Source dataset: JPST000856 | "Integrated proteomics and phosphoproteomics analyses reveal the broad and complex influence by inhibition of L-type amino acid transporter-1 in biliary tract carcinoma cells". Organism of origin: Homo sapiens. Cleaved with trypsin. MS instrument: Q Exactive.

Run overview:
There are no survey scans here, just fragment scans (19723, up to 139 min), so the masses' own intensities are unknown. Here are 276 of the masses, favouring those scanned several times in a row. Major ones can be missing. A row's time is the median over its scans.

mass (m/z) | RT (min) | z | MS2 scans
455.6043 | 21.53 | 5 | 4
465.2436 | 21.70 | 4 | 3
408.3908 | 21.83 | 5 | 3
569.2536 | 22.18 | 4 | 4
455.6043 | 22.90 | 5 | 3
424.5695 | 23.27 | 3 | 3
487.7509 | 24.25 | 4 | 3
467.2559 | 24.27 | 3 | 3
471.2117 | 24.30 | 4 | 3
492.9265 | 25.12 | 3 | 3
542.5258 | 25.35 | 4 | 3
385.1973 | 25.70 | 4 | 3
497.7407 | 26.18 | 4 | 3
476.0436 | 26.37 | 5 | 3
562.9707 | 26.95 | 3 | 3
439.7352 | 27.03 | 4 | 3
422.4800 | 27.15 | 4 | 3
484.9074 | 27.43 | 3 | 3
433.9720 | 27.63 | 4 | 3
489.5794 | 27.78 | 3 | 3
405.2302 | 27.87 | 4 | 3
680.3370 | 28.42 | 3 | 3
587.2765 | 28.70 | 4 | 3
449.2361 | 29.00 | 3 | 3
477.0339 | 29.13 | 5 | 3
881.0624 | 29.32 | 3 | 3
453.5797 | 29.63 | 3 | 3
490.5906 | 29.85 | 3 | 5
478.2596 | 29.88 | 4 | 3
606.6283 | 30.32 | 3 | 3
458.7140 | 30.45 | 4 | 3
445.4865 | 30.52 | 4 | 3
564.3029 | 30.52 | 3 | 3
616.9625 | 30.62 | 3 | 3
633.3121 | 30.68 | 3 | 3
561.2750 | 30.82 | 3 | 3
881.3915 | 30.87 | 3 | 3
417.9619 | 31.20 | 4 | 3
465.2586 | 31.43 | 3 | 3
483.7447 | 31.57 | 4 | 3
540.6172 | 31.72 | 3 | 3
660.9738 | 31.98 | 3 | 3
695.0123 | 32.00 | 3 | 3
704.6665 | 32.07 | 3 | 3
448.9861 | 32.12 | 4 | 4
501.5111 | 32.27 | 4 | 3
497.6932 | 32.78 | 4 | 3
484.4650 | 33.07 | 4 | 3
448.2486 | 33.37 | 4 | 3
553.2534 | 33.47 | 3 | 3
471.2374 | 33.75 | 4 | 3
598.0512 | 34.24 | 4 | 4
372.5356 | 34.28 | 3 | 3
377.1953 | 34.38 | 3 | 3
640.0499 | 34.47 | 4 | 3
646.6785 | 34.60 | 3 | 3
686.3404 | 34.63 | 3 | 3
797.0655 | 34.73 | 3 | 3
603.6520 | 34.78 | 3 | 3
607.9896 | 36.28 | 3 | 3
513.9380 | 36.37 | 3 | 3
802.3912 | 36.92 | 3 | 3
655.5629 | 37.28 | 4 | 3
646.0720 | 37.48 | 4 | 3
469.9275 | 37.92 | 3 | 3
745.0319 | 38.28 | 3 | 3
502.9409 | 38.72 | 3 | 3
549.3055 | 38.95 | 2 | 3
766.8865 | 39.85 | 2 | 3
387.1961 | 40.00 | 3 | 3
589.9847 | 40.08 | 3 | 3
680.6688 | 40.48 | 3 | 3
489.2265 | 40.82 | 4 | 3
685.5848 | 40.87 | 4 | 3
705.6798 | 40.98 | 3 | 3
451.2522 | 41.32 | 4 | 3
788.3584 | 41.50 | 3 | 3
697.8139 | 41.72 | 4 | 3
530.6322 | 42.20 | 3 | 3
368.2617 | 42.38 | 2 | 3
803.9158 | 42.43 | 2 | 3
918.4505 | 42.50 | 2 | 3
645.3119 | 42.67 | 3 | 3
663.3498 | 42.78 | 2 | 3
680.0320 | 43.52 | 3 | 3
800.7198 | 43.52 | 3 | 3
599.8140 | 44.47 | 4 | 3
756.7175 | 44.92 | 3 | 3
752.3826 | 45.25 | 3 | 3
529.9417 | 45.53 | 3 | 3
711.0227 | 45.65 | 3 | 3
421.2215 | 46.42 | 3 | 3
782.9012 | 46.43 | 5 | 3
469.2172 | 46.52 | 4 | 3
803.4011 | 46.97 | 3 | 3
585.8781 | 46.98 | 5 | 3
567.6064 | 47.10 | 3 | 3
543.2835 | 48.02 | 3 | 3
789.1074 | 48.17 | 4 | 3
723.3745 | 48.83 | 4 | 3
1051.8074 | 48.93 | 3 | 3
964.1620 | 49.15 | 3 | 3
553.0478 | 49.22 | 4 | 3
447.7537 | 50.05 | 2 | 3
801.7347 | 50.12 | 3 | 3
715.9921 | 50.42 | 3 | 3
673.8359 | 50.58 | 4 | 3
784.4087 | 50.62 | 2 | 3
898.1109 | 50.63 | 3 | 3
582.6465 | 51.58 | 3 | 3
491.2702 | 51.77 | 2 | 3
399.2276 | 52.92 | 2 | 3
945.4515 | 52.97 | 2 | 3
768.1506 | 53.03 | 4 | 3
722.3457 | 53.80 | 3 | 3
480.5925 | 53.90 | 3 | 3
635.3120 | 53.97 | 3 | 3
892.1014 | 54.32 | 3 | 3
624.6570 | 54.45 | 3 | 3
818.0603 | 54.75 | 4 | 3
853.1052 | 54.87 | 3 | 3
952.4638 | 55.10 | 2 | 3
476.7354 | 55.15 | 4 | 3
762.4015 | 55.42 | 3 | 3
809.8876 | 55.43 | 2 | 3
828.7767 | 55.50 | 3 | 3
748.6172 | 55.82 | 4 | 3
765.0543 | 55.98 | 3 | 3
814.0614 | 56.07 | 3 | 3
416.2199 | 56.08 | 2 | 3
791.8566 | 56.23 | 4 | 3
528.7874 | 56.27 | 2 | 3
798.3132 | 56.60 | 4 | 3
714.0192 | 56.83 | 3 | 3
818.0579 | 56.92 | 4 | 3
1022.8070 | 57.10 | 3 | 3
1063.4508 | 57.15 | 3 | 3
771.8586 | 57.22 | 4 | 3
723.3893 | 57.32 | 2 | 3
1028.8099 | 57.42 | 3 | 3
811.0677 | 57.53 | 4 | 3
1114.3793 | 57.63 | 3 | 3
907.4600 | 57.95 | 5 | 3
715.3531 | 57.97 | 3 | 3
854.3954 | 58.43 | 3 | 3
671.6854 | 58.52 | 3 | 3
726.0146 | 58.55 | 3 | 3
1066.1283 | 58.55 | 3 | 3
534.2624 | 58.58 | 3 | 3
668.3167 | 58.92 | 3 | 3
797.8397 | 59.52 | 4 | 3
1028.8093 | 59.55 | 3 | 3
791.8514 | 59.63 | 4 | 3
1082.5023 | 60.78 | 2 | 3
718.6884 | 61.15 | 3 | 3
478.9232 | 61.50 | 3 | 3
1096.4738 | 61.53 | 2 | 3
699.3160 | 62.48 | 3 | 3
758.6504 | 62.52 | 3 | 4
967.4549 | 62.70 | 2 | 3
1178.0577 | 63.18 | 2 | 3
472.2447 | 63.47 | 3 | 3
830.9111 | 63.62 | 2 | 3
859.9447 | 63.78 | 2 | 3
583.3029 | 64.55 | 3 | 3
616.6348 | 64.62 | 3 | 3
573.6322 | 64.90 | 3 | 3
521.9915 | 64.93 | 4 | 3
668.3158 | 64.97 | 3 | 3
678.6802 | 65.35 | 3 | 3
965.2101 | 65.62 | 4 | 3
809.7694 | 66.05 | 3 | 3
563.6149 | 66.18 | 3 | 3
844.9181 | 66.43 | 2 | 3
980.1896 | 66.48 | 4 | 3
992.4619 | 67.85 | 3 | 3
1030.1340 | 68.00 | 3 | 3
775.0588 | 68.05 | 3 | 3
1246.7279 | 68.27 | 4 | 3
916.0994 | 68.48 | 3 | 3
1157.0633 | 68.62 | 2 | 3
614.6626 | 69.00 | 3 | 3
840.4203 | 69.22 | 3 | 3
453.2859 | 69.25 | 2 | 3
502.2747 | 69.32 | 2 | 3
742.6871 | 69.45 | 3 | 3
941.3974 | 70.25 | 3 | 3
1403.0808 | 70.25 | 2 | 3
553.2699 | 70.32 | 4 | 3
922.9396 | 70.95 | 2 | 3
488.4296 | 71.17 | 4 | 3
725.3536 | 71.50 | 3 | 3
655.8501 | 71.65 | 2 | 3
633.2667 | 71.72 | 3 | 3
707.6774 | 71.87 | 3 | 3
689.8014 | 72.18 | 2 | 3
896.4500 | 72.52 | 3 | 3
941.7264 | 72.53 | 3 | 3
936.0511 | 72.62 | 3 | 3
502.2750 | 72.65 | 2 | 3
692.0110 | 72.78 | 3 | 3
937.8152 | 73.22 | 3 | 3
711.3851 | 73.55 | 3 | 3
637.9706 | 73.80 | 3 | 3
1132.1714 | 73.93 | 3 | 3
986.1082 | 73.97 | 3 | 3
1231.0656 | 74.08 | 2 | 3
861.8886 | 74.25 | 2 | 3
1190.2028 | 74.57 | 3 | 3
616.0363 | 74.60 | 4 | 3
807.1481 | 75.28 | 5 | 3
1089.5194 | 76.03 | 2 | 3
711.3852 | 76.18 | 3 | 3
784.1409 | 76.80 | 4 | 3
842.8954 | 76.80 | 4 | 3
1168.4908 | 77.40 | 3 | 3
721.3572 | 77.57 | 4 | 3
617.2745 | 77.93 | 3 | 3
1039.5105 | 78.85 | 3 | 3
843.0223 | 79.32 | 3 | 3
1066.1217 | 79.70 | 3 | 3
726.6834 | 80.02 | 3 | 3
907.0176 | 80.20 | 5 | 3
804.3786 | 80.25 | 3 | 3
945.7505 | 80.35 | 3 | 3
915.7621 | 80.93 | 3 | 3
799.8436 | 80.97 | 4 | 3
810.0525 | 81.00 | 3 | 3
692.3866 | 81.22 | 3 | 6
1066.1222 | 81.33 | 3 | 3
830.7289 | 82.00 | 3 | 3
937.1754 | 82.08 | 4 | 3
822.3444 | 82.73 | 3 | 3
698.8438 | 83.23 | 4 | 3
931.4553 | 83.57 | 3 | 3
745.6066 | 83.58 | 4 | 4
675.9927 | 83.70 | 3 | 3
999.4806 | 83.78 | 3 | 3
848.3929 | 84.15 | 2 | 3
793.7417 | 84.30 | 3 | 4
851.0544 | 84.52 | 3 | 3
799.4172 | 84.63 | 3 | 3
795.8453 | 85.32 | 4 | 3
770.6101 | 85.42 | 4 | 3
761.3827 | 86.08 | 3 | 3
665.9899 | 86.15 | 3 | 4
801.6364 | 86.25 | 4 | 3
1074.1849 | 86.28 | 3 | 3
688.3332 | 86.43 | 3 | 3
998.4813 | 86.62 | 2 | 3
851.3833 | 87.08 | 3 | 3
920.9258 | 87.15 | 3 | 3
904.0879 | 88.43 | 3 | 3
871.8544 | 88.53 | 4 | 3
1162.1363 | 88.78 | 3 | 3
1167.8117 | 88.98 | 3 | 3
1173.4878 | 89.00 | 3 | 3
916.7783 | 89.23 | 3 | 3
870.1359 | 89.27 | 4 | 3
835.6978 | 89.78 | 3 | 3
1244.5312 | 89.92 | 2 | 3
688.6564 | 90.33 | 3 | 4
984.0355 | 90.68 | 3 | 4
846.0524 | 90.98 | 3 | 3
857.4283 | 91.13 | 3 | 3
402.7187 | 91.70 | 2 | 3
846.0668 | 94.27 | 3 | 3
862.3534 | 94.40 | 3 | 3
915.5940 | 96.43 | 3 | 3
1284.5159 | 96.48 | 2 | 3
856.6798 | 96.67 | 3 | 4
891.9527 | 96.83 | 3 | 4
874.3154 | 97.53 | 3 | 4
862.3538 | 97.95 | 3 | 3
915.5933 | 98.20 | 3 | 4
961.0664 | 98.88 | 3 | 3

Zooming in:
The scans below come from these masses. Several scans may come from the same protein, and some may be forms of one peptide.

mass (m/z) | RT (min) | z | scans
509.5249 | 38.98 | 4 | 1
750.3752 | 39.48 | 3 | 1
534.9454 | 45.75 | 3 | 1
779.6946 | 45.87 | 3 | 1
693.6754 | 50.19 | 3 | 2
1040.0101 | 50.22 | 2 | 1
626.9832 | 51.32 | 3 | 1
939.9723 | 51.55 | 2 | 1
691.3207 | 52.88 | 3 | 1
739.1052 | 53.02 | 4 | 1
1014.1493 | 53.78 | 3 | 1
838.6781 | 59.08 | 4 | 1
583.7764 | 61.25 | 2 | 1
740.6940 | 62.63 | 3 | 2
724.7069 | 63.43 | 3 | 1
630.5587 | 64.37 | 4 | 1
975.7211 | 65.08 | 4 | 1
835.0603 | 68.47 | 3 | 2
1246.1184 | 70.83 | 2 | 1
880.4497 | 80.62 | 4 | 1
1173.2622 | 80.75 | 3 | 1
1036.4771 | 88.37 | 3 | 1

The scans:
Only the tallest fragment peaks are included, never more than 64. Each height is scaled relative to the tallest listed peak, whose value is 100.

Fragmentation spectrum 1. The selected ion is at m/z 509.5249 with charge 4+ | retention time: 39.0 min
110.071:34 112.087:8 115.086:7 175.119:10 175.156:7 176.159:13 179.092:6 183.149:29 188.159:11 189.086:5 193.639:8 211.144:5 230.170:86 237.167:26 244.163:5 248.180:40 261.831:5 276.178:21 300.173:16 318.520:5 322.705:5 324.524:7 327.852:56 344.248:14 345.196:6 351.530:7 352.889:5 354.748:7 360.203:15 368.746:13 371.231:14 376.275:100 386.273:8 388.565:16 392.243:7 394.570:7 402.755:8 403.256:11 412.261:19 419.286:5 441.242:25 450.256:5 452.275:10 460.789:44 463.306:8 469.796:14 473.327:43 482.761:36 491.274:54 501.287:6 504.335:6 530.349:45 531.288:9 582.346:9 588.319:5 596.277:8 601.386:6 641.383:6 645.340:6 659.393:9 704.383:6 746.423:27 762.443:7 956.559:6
Fragment assignments: [(376.275, "y1 +K[+229.1629]"), (473.327, "y2 +P"), (237.167, "y2(2+)"), (530.349, "y3 +G"), (659.393, "y4 +E"), (746.423, "y5 +S"), (956.559, "y7 +PI"), (386.273, "b1 +[+229.1629]-R"), (193.639, "b1(2+)"), (392.243, "b5(2+)"), (261.831, "b5(3+)"), (300.173, "b6(3+) +D"), (641.383, "y4-H2O"), (441.242, "b6-NH3(2+)"), (491.274, "b7-H3PO4(2+)"), (704.383, "b11-H3PO4(2+)"), (112.087, "Imm-R-NH3"), (230.170, "tag ion")]
Assignment: [+229.1629]-RPSGRDT[+79.9663]PISEGPK[+229.1629] (confidence 98%)
Source protein: Kinesin-like protein KIF14 (KIF14, Q15058)

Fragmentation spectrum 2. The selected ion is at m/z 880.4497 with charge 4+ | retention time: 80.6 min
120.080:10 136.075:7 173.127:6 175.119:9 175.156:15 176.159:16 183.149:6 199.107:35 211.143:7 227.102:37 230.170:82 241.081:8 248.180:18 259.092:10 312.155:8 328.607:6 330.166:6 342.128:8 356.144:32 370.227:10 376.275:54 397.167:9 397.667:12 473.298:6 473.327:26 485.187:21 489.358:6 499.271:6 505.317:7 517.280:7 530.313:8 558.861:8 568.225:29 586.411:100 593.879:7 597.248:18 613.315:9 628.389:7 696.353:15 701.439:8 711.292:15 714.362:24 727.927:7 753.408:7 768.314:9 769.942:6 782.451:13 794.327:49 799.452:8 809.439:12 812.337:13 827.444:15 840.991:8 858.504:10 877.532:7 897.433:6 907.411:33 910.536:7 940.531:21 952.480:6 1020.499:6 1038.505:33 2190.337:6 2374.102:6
Fragment assignments: [(376.275, "y1 +K[+229.1629]"), (489.358, "y2 +L"), (586.411, "y3 +P"), (701.439, "y4 +D"), (593.879, "y7(2+) +AGK[+229.1629]"), (858.504, "y12(2+)"), (397.167, "b1 +[+229.1629]-S[+79.9663]"), (597.248, "b3 +AE"), (711.292, "b4 +N"), (812.337, "b5 +T"), (1038.505, "b7 +IL"), (628.389, "y8-H2O(2+)"), (370.227, "b2-H3PO4"), (499.271, "b3-H3PO4"), (613.315, "b4-H3PO4"), (714.362, "b5-H3PO4"), (794.327, "b5-H2O"), (907.411, "b6-H2O"), (940.531, "b7-H3PO4"), (1020.499, "b7-H2O"), (183.149, "internal LP-CO"), (199.107, "internal PE-CO"), (211.143, "internal LP"), (227.102, "internal PE"), (241.081, "internal EE-H2O"), (259.092, "internal EE"), (356.144, "internal PEE"), (485.187, "internal PEEE"), (530.313, "internal GK[+229.1629]D"), (230.170, "tag ion")]
Assignment: [+229.1629]-S[+79.9663]AENTILPEEET[+79.9663]VVQNTSAGK[+229.1629]DPLK[+229.1629] selected as M+1 (confidence 70%); alternatively [+229.1629]-S[+79.9663]AENTILPEEETVVQNTS[+79.9663]AGK[+229.1629]DPLK[+229.1629] selected as M+1 (confidence 20%)
Source protein: Kinesin-like protein KIF14 (KIF14, Q15058)

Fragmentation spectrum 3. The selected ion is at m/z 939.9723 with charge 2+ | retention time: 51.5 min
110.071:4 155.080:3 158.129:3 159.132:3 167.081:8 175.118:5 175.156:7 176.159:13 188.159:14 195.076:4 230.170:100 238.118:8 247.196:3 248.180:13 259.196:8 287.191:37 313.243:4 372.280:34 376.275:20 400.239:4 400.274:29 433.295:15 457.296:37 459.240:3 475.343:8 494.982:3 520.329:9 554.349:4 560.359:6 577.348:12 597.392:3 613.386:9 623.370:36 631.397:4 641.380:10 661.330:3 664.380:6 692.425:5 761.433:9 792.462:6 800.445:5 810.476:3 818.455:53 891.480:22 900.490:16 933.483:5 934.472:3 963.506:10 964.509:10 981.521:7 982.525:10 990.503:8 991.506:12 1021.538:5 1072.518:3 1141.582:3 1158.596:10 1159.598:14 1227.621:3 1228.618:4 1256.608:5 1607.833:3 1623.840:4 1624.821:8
Fragment assignments: [(376.275, "y1 +K[+229.1629]"), (433.295, "y2 +G"), (520.329, "y3 +S"), (577.348, "y4 +G"), (664.380, "y5 +S"), (761.433, "y6 +P"), (818.455, "y7 +G"), (933.483, "y8 +D"), (990.503, "y9 +G"), (1158.596, "y11 +PA"), (287.191, "b1 +[+229.1629]-G"), (400.274, "b2 +L"), (457.296, "b3 +G"), (554.349, "b4 +P"), (800.445, "y7-H2O"), (1227.621, "y12-H3PO4"), (623.370, "b5-H3PO4"), (963.506, "b9-H3PO4"), (259.196, "a1"), (372.280, "a2"), (155.080, "internal GP"), (230.170, "tag ion"), (964.509, "b9-H3PO4 M+1"), (1159.598, "y11 M+1"), (1228.618, "y12-H3PO4 M+1")]
Assignment: [+229.1629]-GLGPS[+79.9663]PAGDGPSGSGK[+229.1629] (confidence 99%)
Source protein: Bcl2-associated agonist of cell death (BAD, Q92934)

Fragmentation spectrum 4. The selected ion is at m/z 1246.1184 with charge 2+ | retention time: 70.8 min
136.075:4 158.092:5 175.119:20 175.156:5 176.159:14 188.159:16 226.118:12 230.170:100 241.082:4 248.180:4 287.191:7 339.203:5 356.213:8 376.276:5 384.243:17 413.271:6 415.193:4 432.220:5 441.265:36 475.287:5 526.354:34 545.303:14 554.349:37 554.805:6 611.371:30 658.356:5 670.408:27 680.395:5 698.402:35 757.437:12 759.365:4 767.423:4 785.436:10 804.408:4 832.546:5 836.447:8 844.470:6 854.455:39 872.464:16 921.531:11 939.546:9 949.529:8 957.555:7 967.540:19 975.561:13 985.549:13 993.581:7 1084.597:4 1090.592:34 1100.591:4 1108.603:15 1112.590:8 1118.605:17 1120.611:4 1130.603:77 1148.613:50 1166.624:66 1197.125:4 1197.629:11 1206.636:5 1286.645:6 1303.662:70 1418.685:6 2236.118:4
Fragment assignments: [(175.119, "y1 +R"), (432.220, "y3 +QE"), (545.303, "y4 +I"), (1303.662, "y10"), (1418.685, "y11 +D"), (287.191, "b1 +[+229.1629]-G"), (158.092, "y1-NH3"), (415.193, "y3-NH3"), (1286.645, "y10-NH3"), (356.213, "b2-H3PO4"), (975.561, "b5-H3PO4"), (1090.592, "b6-H3PO4"), (658.356, "b8-H3PO4(2+)"), (1197.125, "p-H3PO4(2+)"), (136.075, "Imm-Y"), (230.170, "tag ion")]
Assignment: [+229.1629]-GS[+79.9663]FK[+229.1629]DDPQLYQEIQER (confidence 99%)
Source protein: Rho guanine nucleotide exchange factor 16 (ARHGEF16, Q5VV41)

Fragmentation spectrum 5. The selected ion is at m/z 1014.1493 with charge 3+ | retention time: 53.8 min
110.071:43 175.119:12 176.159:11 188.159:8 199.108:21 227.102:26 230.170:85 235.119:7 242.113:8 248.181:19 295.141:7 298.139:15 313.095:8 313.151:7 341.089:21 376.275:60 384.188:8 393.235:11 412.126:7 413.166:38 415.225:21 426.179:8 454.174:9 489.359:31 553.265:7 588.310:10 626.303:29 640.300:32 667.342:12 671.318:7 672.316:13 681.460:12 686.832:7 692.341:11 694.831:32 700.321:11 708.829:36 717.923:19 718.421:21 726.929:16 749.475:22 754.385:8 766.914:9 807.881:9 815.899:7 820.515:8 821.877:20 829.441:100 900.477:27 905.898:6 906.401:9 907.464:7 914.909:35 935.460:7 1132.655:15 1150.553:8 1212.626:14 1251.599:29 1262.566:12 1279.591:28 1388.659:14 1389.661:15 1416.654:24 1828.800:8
Fragment assignments: [(376.275, "y1 +K[+229.1629]"), (489.359, "y2 +L"), (829.441, "y4 +PY[+79.9663]"), (415.225, "y4(2+)"), (900.477, "y5 +A"), (1212.626, "y9"), (393.235, "b1 +[+229.1629]-Y"), (553.265, "b2 +C[+57.0215]"), (935.460, "b5 +RPE"), (1150.553, "b7 +SQ"), (1279.591, "b8 +E"), (640.300, "b8(2+)"), (1416.654, "b9 +H"), (708.829, "b9(2+)"), (821.877, "b11(2+) +PE"), (1828.800, "b13 +AD"), (914.909, "b13(2+)"), (692.341, "b3-NH3"), (1262.566, "b8-NH3"), (700.321, "b9-NH3(2+)"), (905.898, "b13-H2O(2+)"), (906.401, "b13-NH3(2+)"), (907.464, "a5"), (1251.599, "a8"), (1388.659, "a9"), (199.108, "internal PE-CO"), (227.102, "internal PE"), (235.119, "internal HP"), (242.113, "internal PGS"), (298.139, "internal PEA"), (313.095, "internal PY[+79.9663]-CO"), (313.151, "internal PGSA"), (341.089, "internal PY[+79.9663]"), (384.188, "internal PGSAA"), (412.126, "internal APY[+79.9663]"), (413.166, "internal PEAD"), (454.174, "internal PY[+79.9663]L"), (110.071, "Imm-H"), (230.170, "tag ion"), (1389.661, "a9 M+1")]
Assignment: [+229.1629]-YC[+57.0215]RPESQEHPEADPGSAAPY[+79.9663]LK[+229.1629] (confidence 99%)
Source protein: Signal transducer and activator of transcription 3 (STAT3, P40763)

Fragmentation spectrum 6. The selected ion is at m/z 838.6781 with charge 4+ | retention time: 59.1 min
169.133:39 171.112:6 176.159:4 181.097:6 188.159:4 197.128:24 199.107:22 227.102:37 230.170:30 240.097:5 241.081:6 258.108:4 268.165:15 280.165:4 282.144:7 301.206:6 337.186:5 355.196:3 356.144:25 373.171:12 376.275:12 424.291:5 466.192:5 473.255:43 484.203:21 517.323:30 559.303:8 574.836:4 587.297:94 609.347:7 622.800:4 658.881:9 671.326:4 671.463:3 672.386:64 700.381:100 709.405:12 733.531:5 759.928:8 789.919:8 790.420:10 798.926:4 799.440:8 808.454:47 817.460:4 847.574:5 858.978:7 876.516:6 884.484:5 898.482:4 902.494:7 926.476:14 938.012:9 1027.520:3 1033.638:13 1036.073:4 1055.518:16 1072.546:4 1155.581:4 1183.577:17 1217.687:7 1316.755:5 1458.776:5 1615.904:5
Fragment assignments: [(376.275, "y1 +K[+229.1629]"), (733.531, "y2 +K[+229.1629]"), (847.574, "y3 +N"), (424.291, "y3(2+)"), (1033.638, "y5 +GE"), (517.323, "y5(2+)"), (574.836, "y6(2+) +D"), (301.206, "b1 +[+229.1629]-A"), (473.255, "b3 +GD"), (587.297, "b4 +N"), (700.381, "b5 +I"), (926.476, "b7 +PE"), (1055.518, "b8 +E"), (1183.577, "b9 +Q"), (1217.687, "y7-H3PO4"), (609.347, "y7-H3PO4(2+)"), (1316.755, "y8-H3PO4"), (658.881, "y8-H3PO4(2+)"), (709.405, "y9-H3PO4(2+)"), (759.928, "y10-H3PO4(2+)"), (1615.904, "y11-H3PO4"), (808.454, "y11-H3PO4(2+)"), (858.978, "y12-H3PO4(2+)"), (902.494, "y13-H3PO4(2+)"), (938.012, "y14-H3PO4(2+)"), (1027.520, "y15-H2O(2+)"), (1036.073, "y16-H3PO4(2+)"), (559.303, "a4"), (672.386, "a5"), (898.482, "a7"), (1155.581, "a9"), (169.133, "internal PV-CO"), (171.112, "internal VA"), (181.097, "internal TP-H2O"), (197.128, "internal PV"), (199.107, "internal TP"), (227.102, "internal PE"), (240.097, "internal EQ-H2O"), (258.108, "internal EQ"), (268.165, "internal PVA"), (355.196, "internal PVAS"), (356.144, "internal PEE"), (484.203, "internal PEEQ"), (230.170, "tag ion")]
Assignment: [+229.1629]-AGDNIPEEQPVASTPTTVS[+79.9663]DGENK[+229.1629]K[+229.1629] (confidence 99%)
Source protein: Thioredoxin-related transmembrane protein 2 (TMX2, Q9Y320)

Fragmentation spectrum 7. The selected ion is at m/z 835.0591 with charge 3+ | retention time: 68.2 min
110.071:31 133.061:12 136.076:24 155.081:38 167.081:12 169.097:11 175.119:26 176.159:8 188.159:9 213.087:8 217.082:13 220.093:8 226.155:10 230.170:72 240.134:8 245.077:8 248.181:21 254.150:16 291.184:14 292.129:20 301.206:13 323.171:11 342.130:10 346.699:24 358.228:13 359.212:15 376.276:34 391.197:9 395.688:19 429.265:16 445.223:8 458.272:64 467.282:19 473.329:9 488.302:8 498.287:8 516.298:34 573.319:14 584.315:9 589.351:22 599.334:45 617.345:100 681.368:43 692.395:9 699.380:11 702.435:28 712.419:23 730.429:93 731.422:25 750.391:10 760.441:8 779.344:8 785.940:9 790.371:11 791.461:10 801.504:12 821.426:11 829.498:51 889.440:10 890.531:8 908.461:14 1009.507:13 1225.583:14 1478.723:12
Fragment assignments: [(175.119, "y1 +R"), (458.272, "y4 +PSV"), (779.344, "y7 +PGS[+79.9663]"), (358.228, "b2 +[+229.1629]-GA"), (429.265, "b3 +A"), (516.298, "b4 +S"), (617.345, "b5 +T"), (730.429, "b6 +L"), (829.498, "b7 +V"), (584.315, "y6-H3PO4"), (681.368, "y7-H3PO4"), (498.287, "b4-H2O"), (599.334, "b5-H2O"), (712.419, "b6-H2O"), (488.302, "a4"), (589.351, "a5"), (702.435, "a6"), (801.504, "a7"), (155.081, "internal PG"), (217.082, "internal SE"), (254.150, "internal VPG"), (230.170, "tag ion")]
Assignment: [+229.1629]-GAASTLVPGVSETSAS[+79.9663]PGS[+79.9663]PSVR (confidence 65%); alternatively [+229.1629]-GAASTLVPGVSETS[+79.9663]ASPGS[+79.9663]PSVR (confidence 10%); alternatively [+229.1629]-GAASTLVPGVSET[+79.9663]SASPGS[+79.9663]PSVR (confidence 5%); alternatively [+229.1629]-GAASTLVPGVS[+79.9663]ETSASPGS[+79.9663]PSVR (confidence 5%)
Source protein: Helicase SRCAP (SRCAP, Q6ZRS2)

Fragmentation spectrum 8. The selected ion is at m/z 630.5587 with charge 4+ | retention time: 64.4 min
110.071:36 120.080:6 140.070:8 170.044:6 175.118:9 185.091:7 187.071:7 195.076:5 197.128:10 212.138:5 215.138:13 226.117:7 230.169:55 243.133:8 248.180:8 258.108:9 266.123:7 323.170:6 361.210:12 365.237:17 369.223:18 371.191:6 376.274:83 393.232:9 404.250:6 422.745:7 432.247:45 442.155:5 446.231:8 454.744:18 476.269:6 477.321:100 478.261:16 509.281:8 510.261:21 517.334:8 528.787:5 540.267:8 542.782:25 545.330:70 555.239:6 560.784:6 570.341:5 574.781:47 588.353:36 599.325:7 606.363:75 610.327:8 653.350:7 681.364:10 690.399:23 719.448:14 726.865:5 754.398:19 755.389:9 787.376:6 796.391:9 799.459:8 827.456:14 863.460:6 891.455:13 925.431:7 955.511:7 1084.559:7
Fragment assignments: [(376.274, "y1 +K[+229.1629]"), (477.321, "y2 +T"), (606.363, "y3 +E"), (719.448, "y4 +I"), (393.232, "b1 +[+229.1629]-Y"), (540.267, "b2 +M[+15.9949]"), (653.350, "b3 +L"), (754.398, "b4 +T"), (891.455, "b5 +H"), (446.231, "b5(2+)"), (510.261, "b6(2+) +Q"), (574.781, "b7(2+) +E"), (588.353, "y3-H2O"), (476.269, "b2-CH4SO"), (690.399, "b4-CH4SO"), (827.456, "b5-CH4SO"), (955.511, "b6-CH4SO"), (1084.559, "b7-CH4SO"), (787.376, "b12-H3PO4(2+)"), (365.237, "a1"), (863.460, "a5"), (187.071, "internal GE"), (197.128, "internal LT-H2O"), (215.138, "internal LT"), (243.133, "internal EL"), (258.108, "internal QE"), (266.123, "internal HQ"), (371.191, "internal QEL"), (110.071, "Imm-H"), (230.169, "tag ion")]
Assignment: [+229.1629]-YM[+15.9949]LTHQELAS[+79.9663]DGEIETK[+229.1629] (confidence 99%)
Source protein: Kinesin-like protein KIF23 (KIF23, Q02241)

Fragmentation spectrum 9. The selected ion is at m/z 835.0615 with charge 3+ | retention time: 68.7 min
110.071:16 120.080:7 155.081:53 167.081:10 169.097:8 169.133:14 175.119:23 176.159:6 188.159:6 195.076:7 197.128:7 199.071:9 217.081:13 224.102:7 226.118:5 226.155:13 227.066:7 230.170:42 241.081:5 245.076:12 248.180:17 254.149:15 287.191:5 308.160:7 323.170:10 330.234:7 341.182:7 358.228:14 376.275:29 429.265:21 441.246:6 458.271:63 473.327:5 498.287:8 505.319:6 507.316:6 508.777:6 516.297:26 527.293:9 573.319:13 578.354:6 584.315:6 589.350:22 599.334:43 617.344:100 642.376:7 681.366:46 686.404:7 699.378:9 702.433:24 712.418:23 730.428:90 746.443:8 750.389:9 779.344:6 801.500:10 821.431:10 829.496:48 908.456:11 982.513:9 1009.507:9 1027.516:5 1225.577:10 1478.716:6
Fragment assignments: [(175.119, "y1 +R"), (458.271, "y4 +PSV"), (779.344, "y7 +PGS[+79.9663]"), (287.191, "b1 +[+229.1629]-G"), (358.228, "b2 +A"), (429.265, "b3 +A"), (516.297, "b4 +S"), (617.344, "b5 +T"), (730.428, "b6 +L"), (829.496, "b7 +V"), (441.246, "y4-NH3"), (527.293, "y5-H3PO4"), (584.315, "y6-H3PO4"), (681.366, "y7-H3PO4"), (1027.516, "y11-H3PO4"), (498.287, "b4-H2O"), (599.334, "b5-H2O"), (712.418, "b6-H2O"), (330.234, "a2"), (589.350, "a5"), (702.433, "a6"), (801.500, "a7"), (155.081, "internal PG"), (169.133, "internal VP-CO"), (197.128, "internal VP"), (254.149, "internal VPG"), (230.170, "tag ion")]
Assignment: [+229.1629]-GAASTLVPGVS[+79.9663]ETSASPGS[+79.9663]PSVR (confidence 55%); alternatively [+229.1629]-GAASTLVPGVSETSAS[+79.9663]PGS[+79.9663]PSVR (confidence 35%); alternatively [+229.1629]-GAASTLVPGVSETS[+79.9663]ASPGS[+79.9663]PSVR (confidence 5%)
Source protein: Helicase SRCAP (SRCAP, Q6ZRS2)

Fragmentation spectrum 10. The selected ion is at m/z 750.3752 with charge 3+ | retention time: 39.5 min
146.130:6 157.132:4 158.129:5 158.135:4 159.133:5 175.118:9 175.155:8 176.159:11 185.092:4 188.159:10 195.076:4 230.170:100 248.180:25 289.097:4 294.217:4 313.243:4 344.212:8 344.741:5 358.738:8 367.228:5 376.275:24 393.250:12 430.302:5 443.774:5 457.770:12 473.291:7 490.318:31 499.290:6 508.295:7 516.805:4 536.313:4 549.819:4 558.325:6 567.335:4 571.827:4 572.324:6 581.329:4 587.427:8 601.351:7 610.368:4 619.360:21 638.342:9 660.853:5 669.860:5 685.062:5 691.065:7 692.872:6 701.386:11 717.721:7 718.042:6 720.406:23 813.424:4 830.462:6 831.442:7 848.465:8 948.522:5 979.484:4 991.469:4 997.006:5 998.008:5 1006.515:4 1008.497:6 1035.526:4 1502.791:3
Fragment assignments: [(376.275, "y1 +K[+229.1629]"), (490.318, "y2 +N"), (619.360, "y3 +E"), (720.406, "y4 +T"), (848.465, "y5 +Q"), (1008.497, "y6 +C[+57.0215]"), (587.427, "b1 +[+229.1629]-K[+229.1629]"), (294.217, "b1(2+)"), (358.738, "b2(2+) +E"), (473.291, "y2-NH3"), (601.351, "y3-H2O"), (830.462, "y5-H2O"), (831.442, "y5-NH3"), (991.469, "y6-NH3"), (393.250, "b3-H3PO4(2+)"), (457.770, "b4-H3PO4(2+)"), (508.295, "b5-H3PO4(2+)"), (572.324, "b6-H3PO4(2+)"), (717.721, "p-H3PO4(3+)"), (230.170, "tag ion")]
Assignment: [+229.1629]-K[+229.1629]ES[+79.9663]ETQC[+57.0215]QTENK[+229.1629] (confidence 99%)
Source protein: Eukaryotic translation initiation factor 2-alpha kinase 3 (EIF2AK3, Q9NZJ5)

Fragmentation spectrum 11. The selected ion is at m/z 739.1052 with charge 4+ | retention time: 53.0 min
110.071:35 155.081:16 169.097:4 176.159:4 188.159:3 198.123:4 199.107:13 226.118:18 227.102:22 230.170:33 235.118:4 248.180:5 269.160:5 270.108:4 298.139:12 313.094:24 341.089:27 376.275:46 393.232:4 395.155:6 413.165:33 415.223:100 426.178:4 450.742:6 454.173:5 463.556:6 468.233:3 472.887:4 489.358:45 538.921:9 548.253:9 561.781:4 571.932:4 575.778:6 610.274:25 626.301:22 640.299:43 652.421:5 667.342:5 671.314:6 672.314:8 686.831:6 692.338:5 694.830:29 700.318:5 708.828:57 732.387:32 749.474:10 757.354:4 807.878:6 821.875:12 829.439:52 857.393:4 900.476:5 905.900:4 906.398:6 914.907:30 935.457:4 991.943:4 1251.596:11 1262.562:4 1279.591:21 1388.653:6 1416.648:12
Fragment assignments: [(376.275, "y1 +K[+229.1629]"), (489.358, "y2 +L"), (732.387, "y3 +Y[+79.9663]"), (829.439, "y4 +P"), (415.223, "y4(2+)"), (900.476, "y5 +A"), (450.742, "y5(2+)"), (393.232, "b1 +[+229.1629]-Y"), (935.457, "b5"), (468.233, "b5(2+)"), (575.778, "b7(2+) +SQ"), (1279.591, "b8 +E"), (640.299, "b8(2+)"), (1416.648, "b9 +H"), (708.828, "b9(2+)"), (472.887, "b9(3+)"), (757.354, "b10(2+) +P"), (821.875, "b11(2+) +E"), (548.253, "b11(3+)"), (857.393, "b12(2+) +A"), (571.932, "b12(3+)"), (914.907, "b13(2+) +D"), (610.274, "b13(3+)"), (991.943, "b15(2+) +PG"), (692.338, "b3-NH3"), (1262.562, "b8-NH3"), (700.318, "b9-NH3(2+)"), (905.900, "b13-H2O(2+)"), (906.398, "b13-NH3(2+)"), (1251.596, "a8"), (1388.653, "a9"), (155.081, "internal PG"), (169.097, "internal AP"), (199.107, "internal PE-CO"), (226.118, "internal PGA"), (227.102, "internal PE"), (235.118, "internal HP"), (270.108, "internal DPG"), (298.139, "internal PEA"), (313.094, "internal PY[+79.9663]-CO"), (341.089, "internal PY[+79.9663]"), (413.165, "internal PEAD"), (454.173, "internal PY[+79.9663]L"), (110.071, "Imm-H"), (230.170, "tag ion")]
Assignment: [+229.1629]-YC[+57.0215]RPESQEHPEADPGAAPY[+79.9663]LK[+229.1629] (confidence 99%)
Source protein: a variant or close relative of Signal transducer and activator of transcription 3 (STAT3, P40763)

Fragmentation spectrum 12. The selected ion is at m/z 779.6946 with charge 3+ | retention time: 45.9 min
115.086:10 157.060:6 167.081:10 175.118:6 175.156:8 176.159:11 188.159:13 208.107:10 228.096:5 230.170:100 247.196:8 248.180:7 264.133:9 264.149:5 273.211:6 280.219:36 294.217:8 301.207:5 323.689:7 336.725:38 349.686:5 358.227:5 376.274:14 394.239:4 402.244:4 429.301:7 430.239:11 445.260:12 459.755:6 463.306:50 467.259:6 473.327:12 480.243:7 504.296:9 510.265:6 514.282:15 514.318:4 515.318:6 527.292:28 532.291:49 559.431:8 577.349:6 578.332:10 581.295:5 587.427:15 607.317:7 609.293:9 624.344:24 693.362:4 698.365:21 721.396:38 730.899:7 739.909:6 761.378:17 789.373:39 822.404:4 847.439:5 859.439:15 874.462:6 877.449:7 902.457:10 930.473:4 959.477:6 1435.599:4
Fragment assignments: [(175.118, "y1 +R"), (430.239, "y4 +PAS"), (527.292, "y5 +P"), (264.149, "y5(2+)"), (624.344, "y6 +P"), (721.396, "y7 +P"), (301.207, "b1 +[+229.1629]-A"), (358.227, "b2 +G"), (445.260, "b3 +S"), (532.291, "b4 +S"), (789.373, "b6 +PC[+57.0215]"), (902.457, "b7 +L"), (959.477, "b8 +G"), (510.265, "y5-NH3"), (607.317, "y6-NH3"), (877.449, "y9-H3PO4"), (514.282, "b4-H2O"), (273.211, "a1"), (504.296, "a4"), (761.378, "a6"), (874.462, "a7"), (230.170, "tag ion")]
Assignment: [+229.1629]-AGSSPC[+57.0215]LGSSSAASS[+79.9663]PPPPASR (confidence 55%); alternatively [+229.1629]-AGSSPC[+57.0215]LGSSSAAS[+79.9663]SPPPPASR (confidence 15%); alternatively [+229.1629]-AGSSPC[+57.0215]LGSS[+79.9663]SAASSPPPPASR (confidence 10%); alternatively [+229.1629]-AGSSPC[+57.0215]LGSSS[+79.9663]AASSPPPPASR (confidence 10%)
Source protein: Helicase SRCAP (SRCAP, Q6ZRS2)

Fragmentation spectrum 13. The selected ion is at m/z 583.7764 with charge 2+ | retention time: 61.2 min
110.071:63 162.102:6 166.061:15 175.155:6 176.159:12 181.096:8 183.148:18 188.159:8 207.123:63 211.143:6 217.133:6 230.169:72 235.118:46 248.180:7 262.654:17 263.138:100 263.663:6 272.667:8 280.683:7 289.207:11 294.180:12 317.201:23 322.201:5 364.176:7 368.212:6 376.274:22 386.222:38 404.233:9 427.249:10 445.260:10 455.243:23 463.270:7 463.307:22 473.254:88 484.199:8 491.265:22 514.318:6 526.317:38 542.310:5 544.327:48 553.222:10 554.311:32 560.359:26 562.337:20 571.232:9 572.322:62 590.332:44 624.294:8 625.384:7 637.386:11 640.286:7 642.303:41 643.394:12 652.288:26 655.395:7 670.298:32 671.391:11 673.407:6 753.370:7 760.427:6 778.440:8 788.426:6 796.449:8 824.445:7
Fragment assignments: [(263.138, "y2 +PF"), (317.201, "b1 +[+229.1629]-S"), (484.199, "b2 +S[+79.9663]"), (571.232, "b3 +S"), (670.298, "b4 +V"), (386.222, "b2-H3PO4"), (473.254, "b3-H3PO4"), (553.222, "b3-H2O"), (572.322, "b4-H3PO4"), (652.288, "b4-H2O"), (289.207, "a1"), (642.303, "a4"), (110.071, "Imm-H"), (230.169, "tag ion")]
Assignment: [+229.1629]-SS[+79.9663]SVPHPF (confidence 85%); alternatively [+229.1629]-SSS[+79.9663]VPHPF (confidence 10%)
Source protein: Rho guanine nucleotide exchange factor 16 (ARHGEF16, Q5VV41)

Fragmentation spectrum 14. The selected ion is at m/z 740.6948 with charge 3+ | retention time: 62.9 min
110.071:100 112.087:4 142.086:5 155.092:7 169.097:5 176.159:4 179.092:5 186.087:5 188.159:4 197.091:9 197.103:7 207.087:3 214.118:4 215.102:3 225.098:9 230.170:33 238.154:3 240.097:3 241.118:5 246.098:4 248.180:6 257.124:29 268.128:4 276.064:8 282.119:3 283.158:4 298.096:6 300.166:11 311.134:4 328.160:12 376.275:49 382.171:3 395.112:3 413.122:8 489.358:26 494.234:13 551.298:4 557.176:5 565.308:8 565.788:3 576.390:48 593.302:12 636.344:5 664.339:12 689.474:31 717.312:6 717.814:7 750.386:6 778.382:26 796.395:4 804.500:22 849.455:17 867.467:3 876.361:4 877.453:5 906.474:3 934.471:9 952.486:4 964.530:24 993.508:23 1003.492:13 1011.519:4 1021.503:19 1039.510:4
Fragment assignments: nothing assigned
Assignment: no reliable match

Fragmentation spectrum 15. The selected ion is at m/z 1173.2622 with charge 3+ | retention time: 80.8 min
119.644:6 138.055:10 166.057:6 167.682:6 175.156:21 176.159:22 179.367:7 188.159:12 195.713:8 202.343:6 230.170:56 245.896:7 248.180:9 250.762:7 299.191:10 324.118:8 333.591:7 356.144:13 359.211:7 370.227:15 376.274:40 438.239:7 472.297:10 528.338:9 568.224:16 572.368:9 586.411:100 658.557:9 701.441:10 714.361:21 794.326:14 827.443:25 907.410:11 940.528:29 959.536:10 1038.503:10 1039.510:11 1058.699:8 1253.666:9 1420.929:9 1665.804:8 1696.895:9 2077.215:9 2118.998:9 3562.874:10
Fragment assignments: [(376.274, "y1 +K[+229.1629]"), (586.411, "y3 +PL"), (701.441, "y4 +D"), (1058.699, "y5 +K[+229.1629]"), (1696.895, "y11"), (1038.503, "b7"), (370.227, "b2-H3PO4"), (714.361, "b5-H3PO4"), (794.326, "b5-H2O"), (827.443, "b6-H3PO4"), (907.410, "b6-H2O"), (940.528, "b7-H3PO4"), (356.144, "internal PEE"), (230.170, "tag ion"), (1039.510, "b7 M+1")]
Assignment: [+229.1629]-S[+79.9663]AENTILPEEETVVQNTS[+79.9663]AGK[+229.1629]DPLK[+229.1629] (confidence 45%); alternatively [+229.1629]-S[+79.9663]AENTILPEEETVVQNT[+79.9663]SAGK[+229.1629]DPLK[+229.1629] (confidence 35%); alternatively [+229.1629]-S[+79.9663]AENTILPEEET[+79.9663]VVQNTSAGK[+229.1629]DPLK[+229.1629] (confidence 5%)
Source protein: Kinesin-like protein KIF14 (KIF14, Q15058)

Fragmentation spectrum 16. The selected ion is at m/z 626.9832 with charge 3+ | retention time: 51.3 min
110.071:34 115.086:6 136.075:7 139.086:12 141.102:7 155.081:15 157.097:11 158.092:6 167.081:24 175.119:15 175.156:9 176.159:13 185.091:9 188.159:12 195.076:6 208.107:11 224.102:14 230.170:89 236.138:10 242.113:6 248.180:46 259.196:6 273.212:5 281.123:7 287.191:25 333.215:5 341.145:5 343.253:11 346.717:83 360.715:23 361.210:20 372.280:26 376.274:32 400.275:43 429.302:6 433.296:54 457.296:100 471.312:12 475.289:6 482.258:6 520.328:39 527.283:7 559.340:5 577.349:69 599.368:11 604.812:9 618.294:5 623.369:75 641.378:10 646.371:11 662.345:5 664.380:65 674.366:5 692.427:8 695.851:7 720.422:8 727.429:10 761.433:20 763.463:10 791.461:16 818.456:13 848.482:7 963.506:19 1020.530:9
Same neutral mass as scan 3, in a different charge state and at about the same time. Shared peaks include scan 3's b3, y1, y2, y3, y4, y5, y6 and y7.
Fragment assignments: [(376.274, "y1 +K[+229.1629]"), (433.296, "y2 +G"), (520.328, "y3 +S"), (577.349, "y4 +G"), (664.380, "y5 +S"), (761.433, "y6 +P"), (818.456, "y7 +G"), (287.191, "b1 +[+229.1629]-G"), (400.275, "b2 +L"), (457.296, "b3 +G"), (559.340, "y4-H2O"), (646.371, "y5-H2O"), (623.369, "b5-H3PO4"), (720.422, "b6-H3PO4"), (791.461, "b7-H3PO4"), (848.482, "b8-H3PO4"), (963.506, "b9-H3PO4"), (1020.530, "b10-H3PO4"), (259.196, "a1"), (372.280, "a2"), (429.302, "a3"), (155.081, "internal GP"), (157.097, "internal PS-CO"), (167.081, "internal PS-H2O"), (185.091, "internal PS"), (224.102, "internal GPS-H2O"), (242.113, "internal GPS"), (341.145, "internal PAGD"), (230.170, "tag ion")]
Assignment: [+229.1629]-GLGPS[+79.9663]PAGDGPSGSGK[+229.1629] (confidence 99%)
Source protein: Bcl2-associated agonist of cell death (BAD, Q92934)

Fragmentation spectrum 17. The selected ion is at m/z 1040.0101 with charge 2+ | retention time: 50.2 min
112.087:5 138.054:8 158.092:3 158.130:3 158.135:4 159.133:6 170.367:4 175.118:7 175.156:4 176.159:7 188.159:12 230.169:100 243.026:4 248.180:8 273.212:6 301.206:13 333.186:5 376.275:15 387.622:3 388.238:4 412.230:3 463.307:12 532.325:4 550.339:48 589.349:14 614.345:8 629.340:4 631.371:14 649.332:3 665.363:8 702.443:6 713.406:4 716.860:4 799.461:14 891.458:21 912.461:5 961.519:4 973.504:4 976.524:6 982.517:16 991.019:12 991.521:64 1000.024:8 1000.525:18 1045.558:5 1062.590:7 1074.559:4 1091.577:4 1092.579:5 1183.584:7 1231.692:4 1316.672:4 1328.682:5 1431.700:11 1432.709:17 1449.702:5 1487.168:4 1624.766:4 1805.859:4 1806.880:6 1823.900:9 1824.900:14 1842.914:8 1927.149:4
Fragment assignments: [(376.275, "y1 +K[+229.1629]"), (463.307, "y2 +S"), (550.339, "y3 +S"), (665.363, "y4 +D"), (891.458, "y6 +PE"), (301.206, "b1 +[+229.1629]-A"), (388.238, "b2 +S"), (631.371, "b4 +SR"), (532.325, "y3-H2O"), (614.345, "b4-NH3"), (713.406, "b5-NH3"), (799.461, "b6-H3PO4"), (1316.672, "b11-H3PO4"), (1431.700, "b12-H3PO4"), (273.212, "a1"), (991.019, "p-H3PO4(2+)"), (112.087, "Imm-R-NH3"), (230.169, "tag ion"), (1432.709, "b12-H3PO4 M+1")]
Assignment: [+229.1629]-ASSRVS[+79.9663]GSFPEDSSK[+229.1629] (confidence 50%); alternatively [+229.1629]-ASSRVSGS[+79.9663]FPEDSSK[+229.1629] (confidence 45%)
Source protein: Syntaxin-7 (STX7, O15400)

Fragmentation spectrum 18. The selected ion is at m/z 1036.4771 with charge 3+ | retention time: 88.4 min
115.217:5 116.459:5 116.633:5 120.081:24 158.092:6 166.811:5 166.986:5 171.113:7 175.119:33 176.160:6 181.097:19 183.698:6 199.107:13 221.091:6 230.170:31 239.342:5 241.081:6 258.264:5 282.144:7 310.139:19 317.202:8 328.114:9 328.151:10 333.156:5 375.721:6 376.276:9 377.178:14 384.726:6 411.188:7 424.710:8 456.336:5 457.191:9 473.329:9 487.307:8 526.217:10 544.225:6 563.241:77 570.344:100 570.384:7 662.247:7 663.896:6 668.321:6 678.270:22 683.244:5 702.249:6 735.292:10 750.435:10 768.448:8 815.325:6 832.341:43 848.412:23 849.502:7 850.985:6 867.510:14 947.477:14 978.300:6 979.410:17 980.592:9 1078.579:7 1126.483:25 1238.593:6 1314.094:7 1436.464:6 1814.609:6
Fragment assignments: [(175.119, "y1 +R"), (377.178, "y3 +SD"), (563.241, "y5 +GE"), (678.270, "y6 +N[+0.9840]"), (735.292, "y7 +G"), (832.341, "y8 +P"), (979.410, "y9 +F"), (1126.483, "y10 +F"), (317.202, "b1 +[+229.1629]-S"), (487.307, "b3 +LG"), (668.321, "b4 +T[+79.9663]"), (1078.579, "b8"), (1238.593, "b9 +C[+57.0215]"), (158.092, "y1-NH3"), (570.344, "b4-H3PO4"), (768.448, "b6-H3PO4"), (848.412, "b6-H2O"), (867.510, "b7-H3PO4"), (947.477, "b7-H2O"), (980.592, "b8-H3PO4"), (171.113, "internal LG"), (181.097, "internal PT-H2O"), (199.107, "internal PT"), (310.139, "internal PTE-H2O"), (328.151, "internal PTE"), (457.191, "internal PTEE"), (544.225, "internal PTEES"), (120.081, "Imm-F"), (230.170, "tag ion")]
Assignment: [+229.1629]-SLGT[+79.9663]PTVIC[+57.0215]TPTEESVFFPGN[+0.9840]GESDR (confidence 90%)
Source protein: Outer kinetochore KNL1 complex subunit KNL1 (KNL1, Q8NG31)

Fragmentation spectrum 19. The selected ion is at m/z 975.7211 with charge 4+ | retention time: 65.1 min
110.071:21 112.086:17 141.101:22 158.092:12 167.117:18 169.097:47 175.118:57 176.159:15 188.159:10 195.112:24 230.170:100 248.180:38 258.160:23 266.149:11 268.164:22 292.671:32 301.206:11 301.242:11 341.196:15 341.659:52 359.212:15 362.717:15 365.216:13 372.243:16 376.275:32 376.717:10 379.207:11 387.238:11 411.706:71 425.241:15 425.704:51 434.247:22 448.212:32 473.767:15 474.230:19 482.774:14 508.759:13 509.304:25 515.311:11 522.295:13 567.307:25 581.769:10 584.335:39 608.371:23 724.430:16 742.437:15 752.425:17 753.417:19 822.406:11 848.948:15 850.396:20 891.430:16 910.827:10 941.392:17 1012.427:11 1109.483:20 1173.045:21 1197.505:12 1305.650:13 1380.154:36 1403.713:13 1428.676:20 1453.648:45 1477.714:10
Fragment assignments: [(175.118, "y1 +R"), (448.212, "y4 +TGD"), (941.392, "y9"), (1012.427, "y10 +A"), (1109.483, "y11 +P"), (1453.648, "y15"), (359.212, "b1 +[+229.1629]-E"), (515.311, "b2 +R"), (258.160, "b2(2+)"), (341.659, "b3(2+) +S[+79.9663]"), (850.396, "b5 +PA"), (425.704, "b5(2+)"), (474.230, "b6(2+) +P"), (158.092, "y1-NH3"), (584.335, "b3-H3PO4"), (292.671, "b3-H3PO4(2+)"), (341.196, "b4-H3PO4(2+)"), (752.425, "b5-H3PO4"), (376.717, "b5-H3PO4(2+)"), (425.241, "b6-H3PO4(2+)"), (473.767, "b7-H3PO4(2+)"), (522.295, "b8-H3PO4(2+)"), (822.406, "a5"), (266.149, "internal PAP"), (268.164, "internal PAV"), (365.216, "internal PPAV"), (112.086, "Imm-R-NH3"), (230.170, "tag ion")]
Assignment: [+229.1629]-ERS[+79.9663]PAPPPPAVFPAARPEPGDGLSSPAGGSYETGDR selected as M+1 (confidence 90%)
Source protein: Myocyte-specific enhancer factor 2D (MEF2D, Q14814)

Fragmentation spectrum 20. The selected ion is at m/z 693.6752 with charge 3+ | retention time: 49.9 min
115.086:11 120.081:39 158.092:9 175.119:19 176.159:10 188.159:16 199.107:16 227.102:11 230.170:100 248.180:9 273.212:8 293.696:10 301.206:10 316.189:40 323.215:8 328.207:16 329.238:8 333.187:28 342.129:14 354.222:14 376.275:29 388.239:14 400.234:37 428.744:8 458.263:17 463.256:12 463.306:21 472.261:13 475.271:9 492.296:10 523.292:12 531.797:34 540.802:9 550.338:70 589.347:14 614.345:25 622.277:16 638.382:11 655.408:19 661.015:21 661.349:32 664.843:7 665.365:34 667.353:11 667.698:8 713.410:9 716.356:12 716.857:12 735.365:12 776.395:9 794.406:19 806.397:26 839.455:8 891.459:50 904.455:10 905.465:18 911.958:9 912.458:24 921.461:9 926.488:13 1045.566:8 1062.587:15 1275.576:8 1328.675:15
Fragment assignments: [(376.275, "y1 +K[+229.1629]"), (463.306, "y2 +S"), (550.338, "y3 +S"), (665.365, "y4 +D"), (333.187, "y4(2+)"), (794.406, "y5 +E"), (891.459, "y6 +P"), (301.206, "b1 +[+229.1629]-A"), (388.239, "b2 +S"), (475.271, "b3 +S"), (316.189, "b4(2+) +R"), (776.395, "y5-H2O"), (614.345, "b4-NH3"), (713.410, "b5-NH3"), (400.234, "b6-H3PO4(2+)"), (428.744, "b7-H3PO4(2+)"), (472.261, "b8-H3PO4(2+)"), (716.356, "b12-H3PO4(2+)"), (273.212, "a1"), (661.015, "p-H3PO4(3+)"), (199.107, "internal PE-CO"), (227.102, "internal PE"), (342.129, "internal PED"), (120.081, "Imm-F"), (230.170, "tag ion"), (661.349, "p-H3PO4(3+) M+1"), (716.857, "b12-H3PO4(2+) M+1")]
Assignment: [+229.1629]-ASSRVS[+79.9663]GSFPEDSSK[+229.1629] (confidence 98%)
Source protein: Syntaxin-7 (STX7, O15400)

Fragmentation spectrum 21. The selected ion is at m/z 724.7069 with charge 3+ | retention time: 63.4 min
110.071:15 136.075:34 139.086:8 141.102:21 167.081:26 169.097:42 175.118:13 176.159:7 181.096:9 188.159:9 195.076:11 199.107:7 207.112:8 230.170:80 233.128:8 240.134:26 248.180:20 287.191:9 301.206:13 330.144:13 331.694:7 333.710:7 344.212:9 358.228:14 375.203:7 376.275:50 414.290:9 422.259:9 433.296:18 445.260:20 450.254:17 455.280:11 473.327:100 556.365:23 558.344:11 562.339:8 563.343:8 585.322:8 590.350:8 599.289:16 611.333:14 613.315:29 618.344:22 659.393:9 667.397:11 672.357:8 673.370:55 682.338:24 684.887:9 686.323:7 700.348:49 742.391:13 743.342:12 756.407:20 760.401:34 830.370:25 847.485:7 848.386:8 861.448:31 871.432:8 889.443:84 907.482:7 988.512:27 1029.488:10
Fragment assignments: [(376.275, "y1 +K[+229.1629]"), (473.327, "y2 +P"), (344.212, "b1 +[+229.1629]-N"), (445.260, "b2 +T"), (558.344, "b3 +L"), (673.370, "b4 +D"), (760.401, "b5 +S"), (889.443, "b6 +E"), (988.512, "b7 +V"), (556.365, "y3-H3PO4"), (847.485, "y5-H3PO4"), (742.391, "b5-H2O"), (871.432, "b6-H2O"), (861.448, "a6"), (240.134, "internal PAA"), (136.075, "Imm-Y"), (230.170, "tag ion")]
Assignment: [+229.1629]-NTLDSEVPAAYQT[+79.9663]PK[+229.1629] (confidence 99%)
Source protein: Treslin (TICRR, Q7Z2Z1)

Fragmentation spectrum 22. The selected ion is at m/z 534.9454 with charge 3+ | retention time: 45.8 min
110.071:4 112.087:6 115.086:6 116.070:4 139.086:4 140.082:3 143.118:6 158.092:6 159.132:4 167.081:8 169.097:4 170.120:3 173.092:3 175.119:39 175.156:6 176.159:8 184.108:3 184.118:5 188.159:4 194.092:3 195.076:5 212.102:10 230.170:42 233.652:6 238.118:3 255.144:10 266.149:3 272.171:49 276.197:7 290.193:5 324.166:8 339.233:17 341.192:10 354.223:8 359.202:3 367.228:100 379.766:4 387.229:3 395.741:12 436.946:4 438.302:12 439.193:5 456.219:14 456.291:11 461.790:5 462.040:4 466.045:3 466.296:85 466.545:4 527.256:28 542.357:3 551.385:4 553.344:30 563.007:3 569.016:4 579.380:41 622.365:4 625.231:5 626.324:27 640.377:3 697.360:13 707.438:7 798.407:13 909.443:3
Fragment assignments: [(175.119, "y1 +R"), (272.171, "y2 +P"), (625.231, "y5 +ADS[+79.9663]"), (367.228, "b1 +[+229.1629]-H"), (184.118, "b1(2+)"), (466.296, "b2 +V"), (233.652, "b2(2+)"), (579.380, "b3 +L"), (290.193, "b3(2+)"), (707.438, "b4 +Q"), (354.223, "b4(2+)"), (158.092, "y1-NH3"), (255.144, "y2-NH3"), (341.192, "y3-H3PO4"), (456.219, "y4-H3PO4"), (527.256, "y5-H3PO4"), (626.324, "y6-H3PO4"), (697.360, "y7-H3PO4"), (798.407, "y8-H3PO4"), (395.741, "b5-H2O(2+)"), (339.233, "a1"), (438.302, "a2"), (551.385, "a3"), (173.092, "internal TA"), (110.071, "Imm-H"), (112.087, "Imm-R-NH3"), (230.170, "tag ion")]
Assignment: [+229.1629]-HVLQTAVADS[+79.9663]PR (confidence 99%)
Source protein: Treslin (TICRR, Q7Z2Z1)

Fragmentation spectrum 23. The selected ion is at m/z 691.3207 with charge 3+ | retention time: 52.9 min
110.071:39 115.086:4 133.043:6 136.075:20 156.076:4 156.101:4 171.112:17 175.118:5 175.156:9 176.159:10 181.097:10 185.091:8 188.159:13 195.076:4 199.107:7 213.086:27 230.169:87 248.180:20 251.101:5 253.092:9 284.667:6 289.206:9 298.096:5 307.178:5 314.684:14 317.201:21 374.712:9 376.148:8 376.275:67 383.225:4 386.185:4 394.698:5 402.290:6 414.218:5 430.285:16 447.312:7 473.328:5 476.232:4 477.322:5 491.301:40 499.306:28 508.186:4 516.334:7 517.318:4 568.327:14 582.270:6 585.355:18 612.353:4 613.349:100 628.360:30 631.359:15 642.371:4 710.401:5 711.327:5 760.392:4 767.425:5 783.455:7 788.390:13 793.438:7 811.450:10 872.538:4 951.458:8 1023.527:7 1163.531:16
Fragment assignments: [(376.275, "y1 +K[+229.1629]"), (491.301, "y2 +D"), (628.360, "y3 +H"), (314.684, "y3(2+)"), (788.390, "y4 +C[+57.0215]"), (394.698, "y4(2+)"), (951.458, "y5 +Y"), (476.232, "y5(2+)"), (1163.531, "y7 +PD"), (582.270, "y7(2+)"), (317.201, "b1 +[+229.1629]-S"), (430.285, "b2 +L"), (711.327, "b4 +S[+79.9663]N"), (386.185, "y4-NH3(2+)"), (499.306, "b3-H3PO4"), (613.349, "b4-H3PO4"), (710.401, "b5-H3PO4"), (811.450, "b6-H3PO4"), (1023.527, "b8-H3PO4"), (289.206, "a1"), (402.290, "a2"), (171.112, "internal PT-CO"), (181.097, "internal PT-H2O"), (185.091, "internal PD-CO"), (199.107, "internal PT"), (213.086, "internal PD"), (253.092, "internal HD"), (298.096, "internal C[+57.0215]H"), (376.148, "internal PDY"), (110.071, "Imm-H"), (133.043, "Imm-C(cam)"), (136.075, "Imm-Y"), (230.169, "tag ion")]
Assignment: [+229.1629]-SLS[+79.9663]NPTPDYC[+57.0215]HDK[+229.1629] (confidence 55%); alternatively [+229.1629]-SLSNPT[+79.9663]PDYC[+57.0215]HDK[+229.1629] (confidence 45%)
Source protein: Outer kinetochore KNL1 complex subunit KNL1 (KNL1, Q8NG31)

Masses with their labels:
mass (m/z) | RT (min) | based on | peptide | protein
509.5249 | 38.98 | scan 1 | [+229.1629]-RPSGRDT[+79.9663]PISEGPK[+229.1629] | KIF14
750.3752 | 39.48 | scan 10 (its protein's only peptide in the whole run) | [+229.1629]-K[+229.1629]ES[+79.9663]ETQC[+57.0215]QTENK[+229.1629] | EIF2AK3 (rests on one peptide)
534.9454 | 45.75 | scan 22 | [+229.1629]-HVLQTAVADS[+79.9663]PR | TICRR
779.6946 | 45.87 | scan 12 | [+229.1629]-AGSSPC[+57.0215]LGSSSAASS[+79.9663]PPPPASR (site uncertain) | SRCAP
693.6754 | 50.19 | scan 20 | [+229.1629]-ASSRVS[+79.9663]GSFPEDSSK[+229.1629] | STX7
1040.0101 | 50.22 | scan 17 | [+229.1629]-ASSRVS[+79.9663]GSFPEDSSK[+229.1629] (site uncertain) | STX7
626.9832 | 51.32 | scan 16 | [+229.1629]-GLGPS[+79.9663]PAGDGPSGSGK[+229.1629] | BAD
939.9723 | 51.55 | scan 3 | [+229.1629]-GLGPS[+79.9663]PAGDGPSGSGK[+229.1629] | BAD
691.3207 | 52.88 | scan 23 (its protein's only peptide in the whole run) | [+229.1629]-SLS[+79.9663]NPTPDYC[+57.0215]HDK[+229.1629] (site uncertain) | KNL1 (rests on one peptide)
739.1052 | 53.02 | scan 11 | [+229.1629]-YC[+57.0215]RPESQEHPEADPGAAPY[+79.9663]LK[+229.1629] | a variant or close relative of STAT3
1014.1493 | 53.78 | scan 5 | [+229.1629]-YC[+57.0215]RPESQEHPEADPGSAAPY[+79.9663]LK[+229.1629] | STAT3
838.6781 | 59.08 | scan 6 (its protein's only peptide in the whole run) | [+229.1629]-AGDNIPEEQPVASTPTTVS[+79.9663]DGENK[+229.1629]K[+229.1629] | TMX2 (rests on one peptide)
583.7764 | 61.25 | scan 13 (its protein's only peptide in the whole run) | [+229.1629]-SS[+79.9663]SVPHPF (site uncertain) | ARHGEF16 (rests on one peptide)
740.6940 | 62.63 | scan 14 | unknown | -
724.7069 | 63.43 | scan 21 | [+229.1629]-NTLDSEVPAAYQT[+79.9663]PK[+229.1629] | TICRR
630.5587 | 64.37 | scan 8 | [+229.1629]-YM[+15.9949]LTHQELAS[+79.9663]DGEIETK[+229.1629] | KIF23
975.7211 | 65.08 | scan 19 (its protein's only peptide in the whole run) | [+229.1629]-ERS[+79.9663]PAPPPPAVFPAARPEPGDGLSSPAGGSYETGDR selected as M+1 | MEF2D (rests on one peptide)
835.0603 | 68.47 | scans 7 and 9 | [+229.1629]-GAASTLVPGVSETSAS[+79.9663]PGS[+79.9663]PSVR (site uncertain) | SRCAP
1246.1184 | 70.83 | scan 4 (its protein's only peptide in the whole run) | [+229.1629]-GS[+79.9663]FK[+229.1629]DDPQLYQEIQER | ARHGEF16 (rests on one peptide)
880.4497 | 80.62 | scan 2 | [+229.1629]-S[+79.9663]AENTILPEEET[+79.9663]VVQNTSAGK[+229.1629]DPLK[+229.1629] selected as M+1 (site uncertain) | KIF14
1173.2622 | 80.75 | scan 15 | [+229.1629]-S[+79.9663]AENTILPEEETVVQNTS[+79.9663]AGK[+229.1629]DPLK[+229.1629] (site uncertain) | KIF14
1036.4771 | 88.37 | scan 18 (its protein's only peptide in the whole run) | [+229.1629]-SLGT[+79.9663]PTVIC[+57.0215]TPTEESVFFPGN[+0.9840]GESDR | KNL1 (rests on one peptide)

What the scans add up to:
- Scans 1, 2 and 15: 2 peptides of Kinesin-like protein KIF14 (KIF14, Q15058). These scans cover residues 329-353 and 909-922 of its 1648 residues.
- Scans 4 and 13: 2 peptides of Rho guanine nucleotide exchange factor 16 (ARHGEF16, Q5VV41). These scans cover residues 207-222 and 576-583 of its 709 residues.
- Scans 5 and 11: 2 peptides of Signal transducer and activator of transcription 3 (STAT3, P40763) or of its close relatives.
- Scans 7, 9 and 12: 2 peptides of Helicase SRCAP (SRCAP, Q6ZRS2). These scans cover residues 260-281 and 2772-2794 of its 3230 residues.
- Scans 18 and 23: 2 peptides of Outer kinetochore KNL1 complex subunit KNL1 (KNL1, Q8NG31). These scans cover residues 765-777 and 1008-1033 of its 2342 residues.
- Scans 21 and 22: 2 peptides of Treslin (TICRR, Q7Z2Z1). These scans cover residues 432-443 and 1093-1107 of its 1910 residues.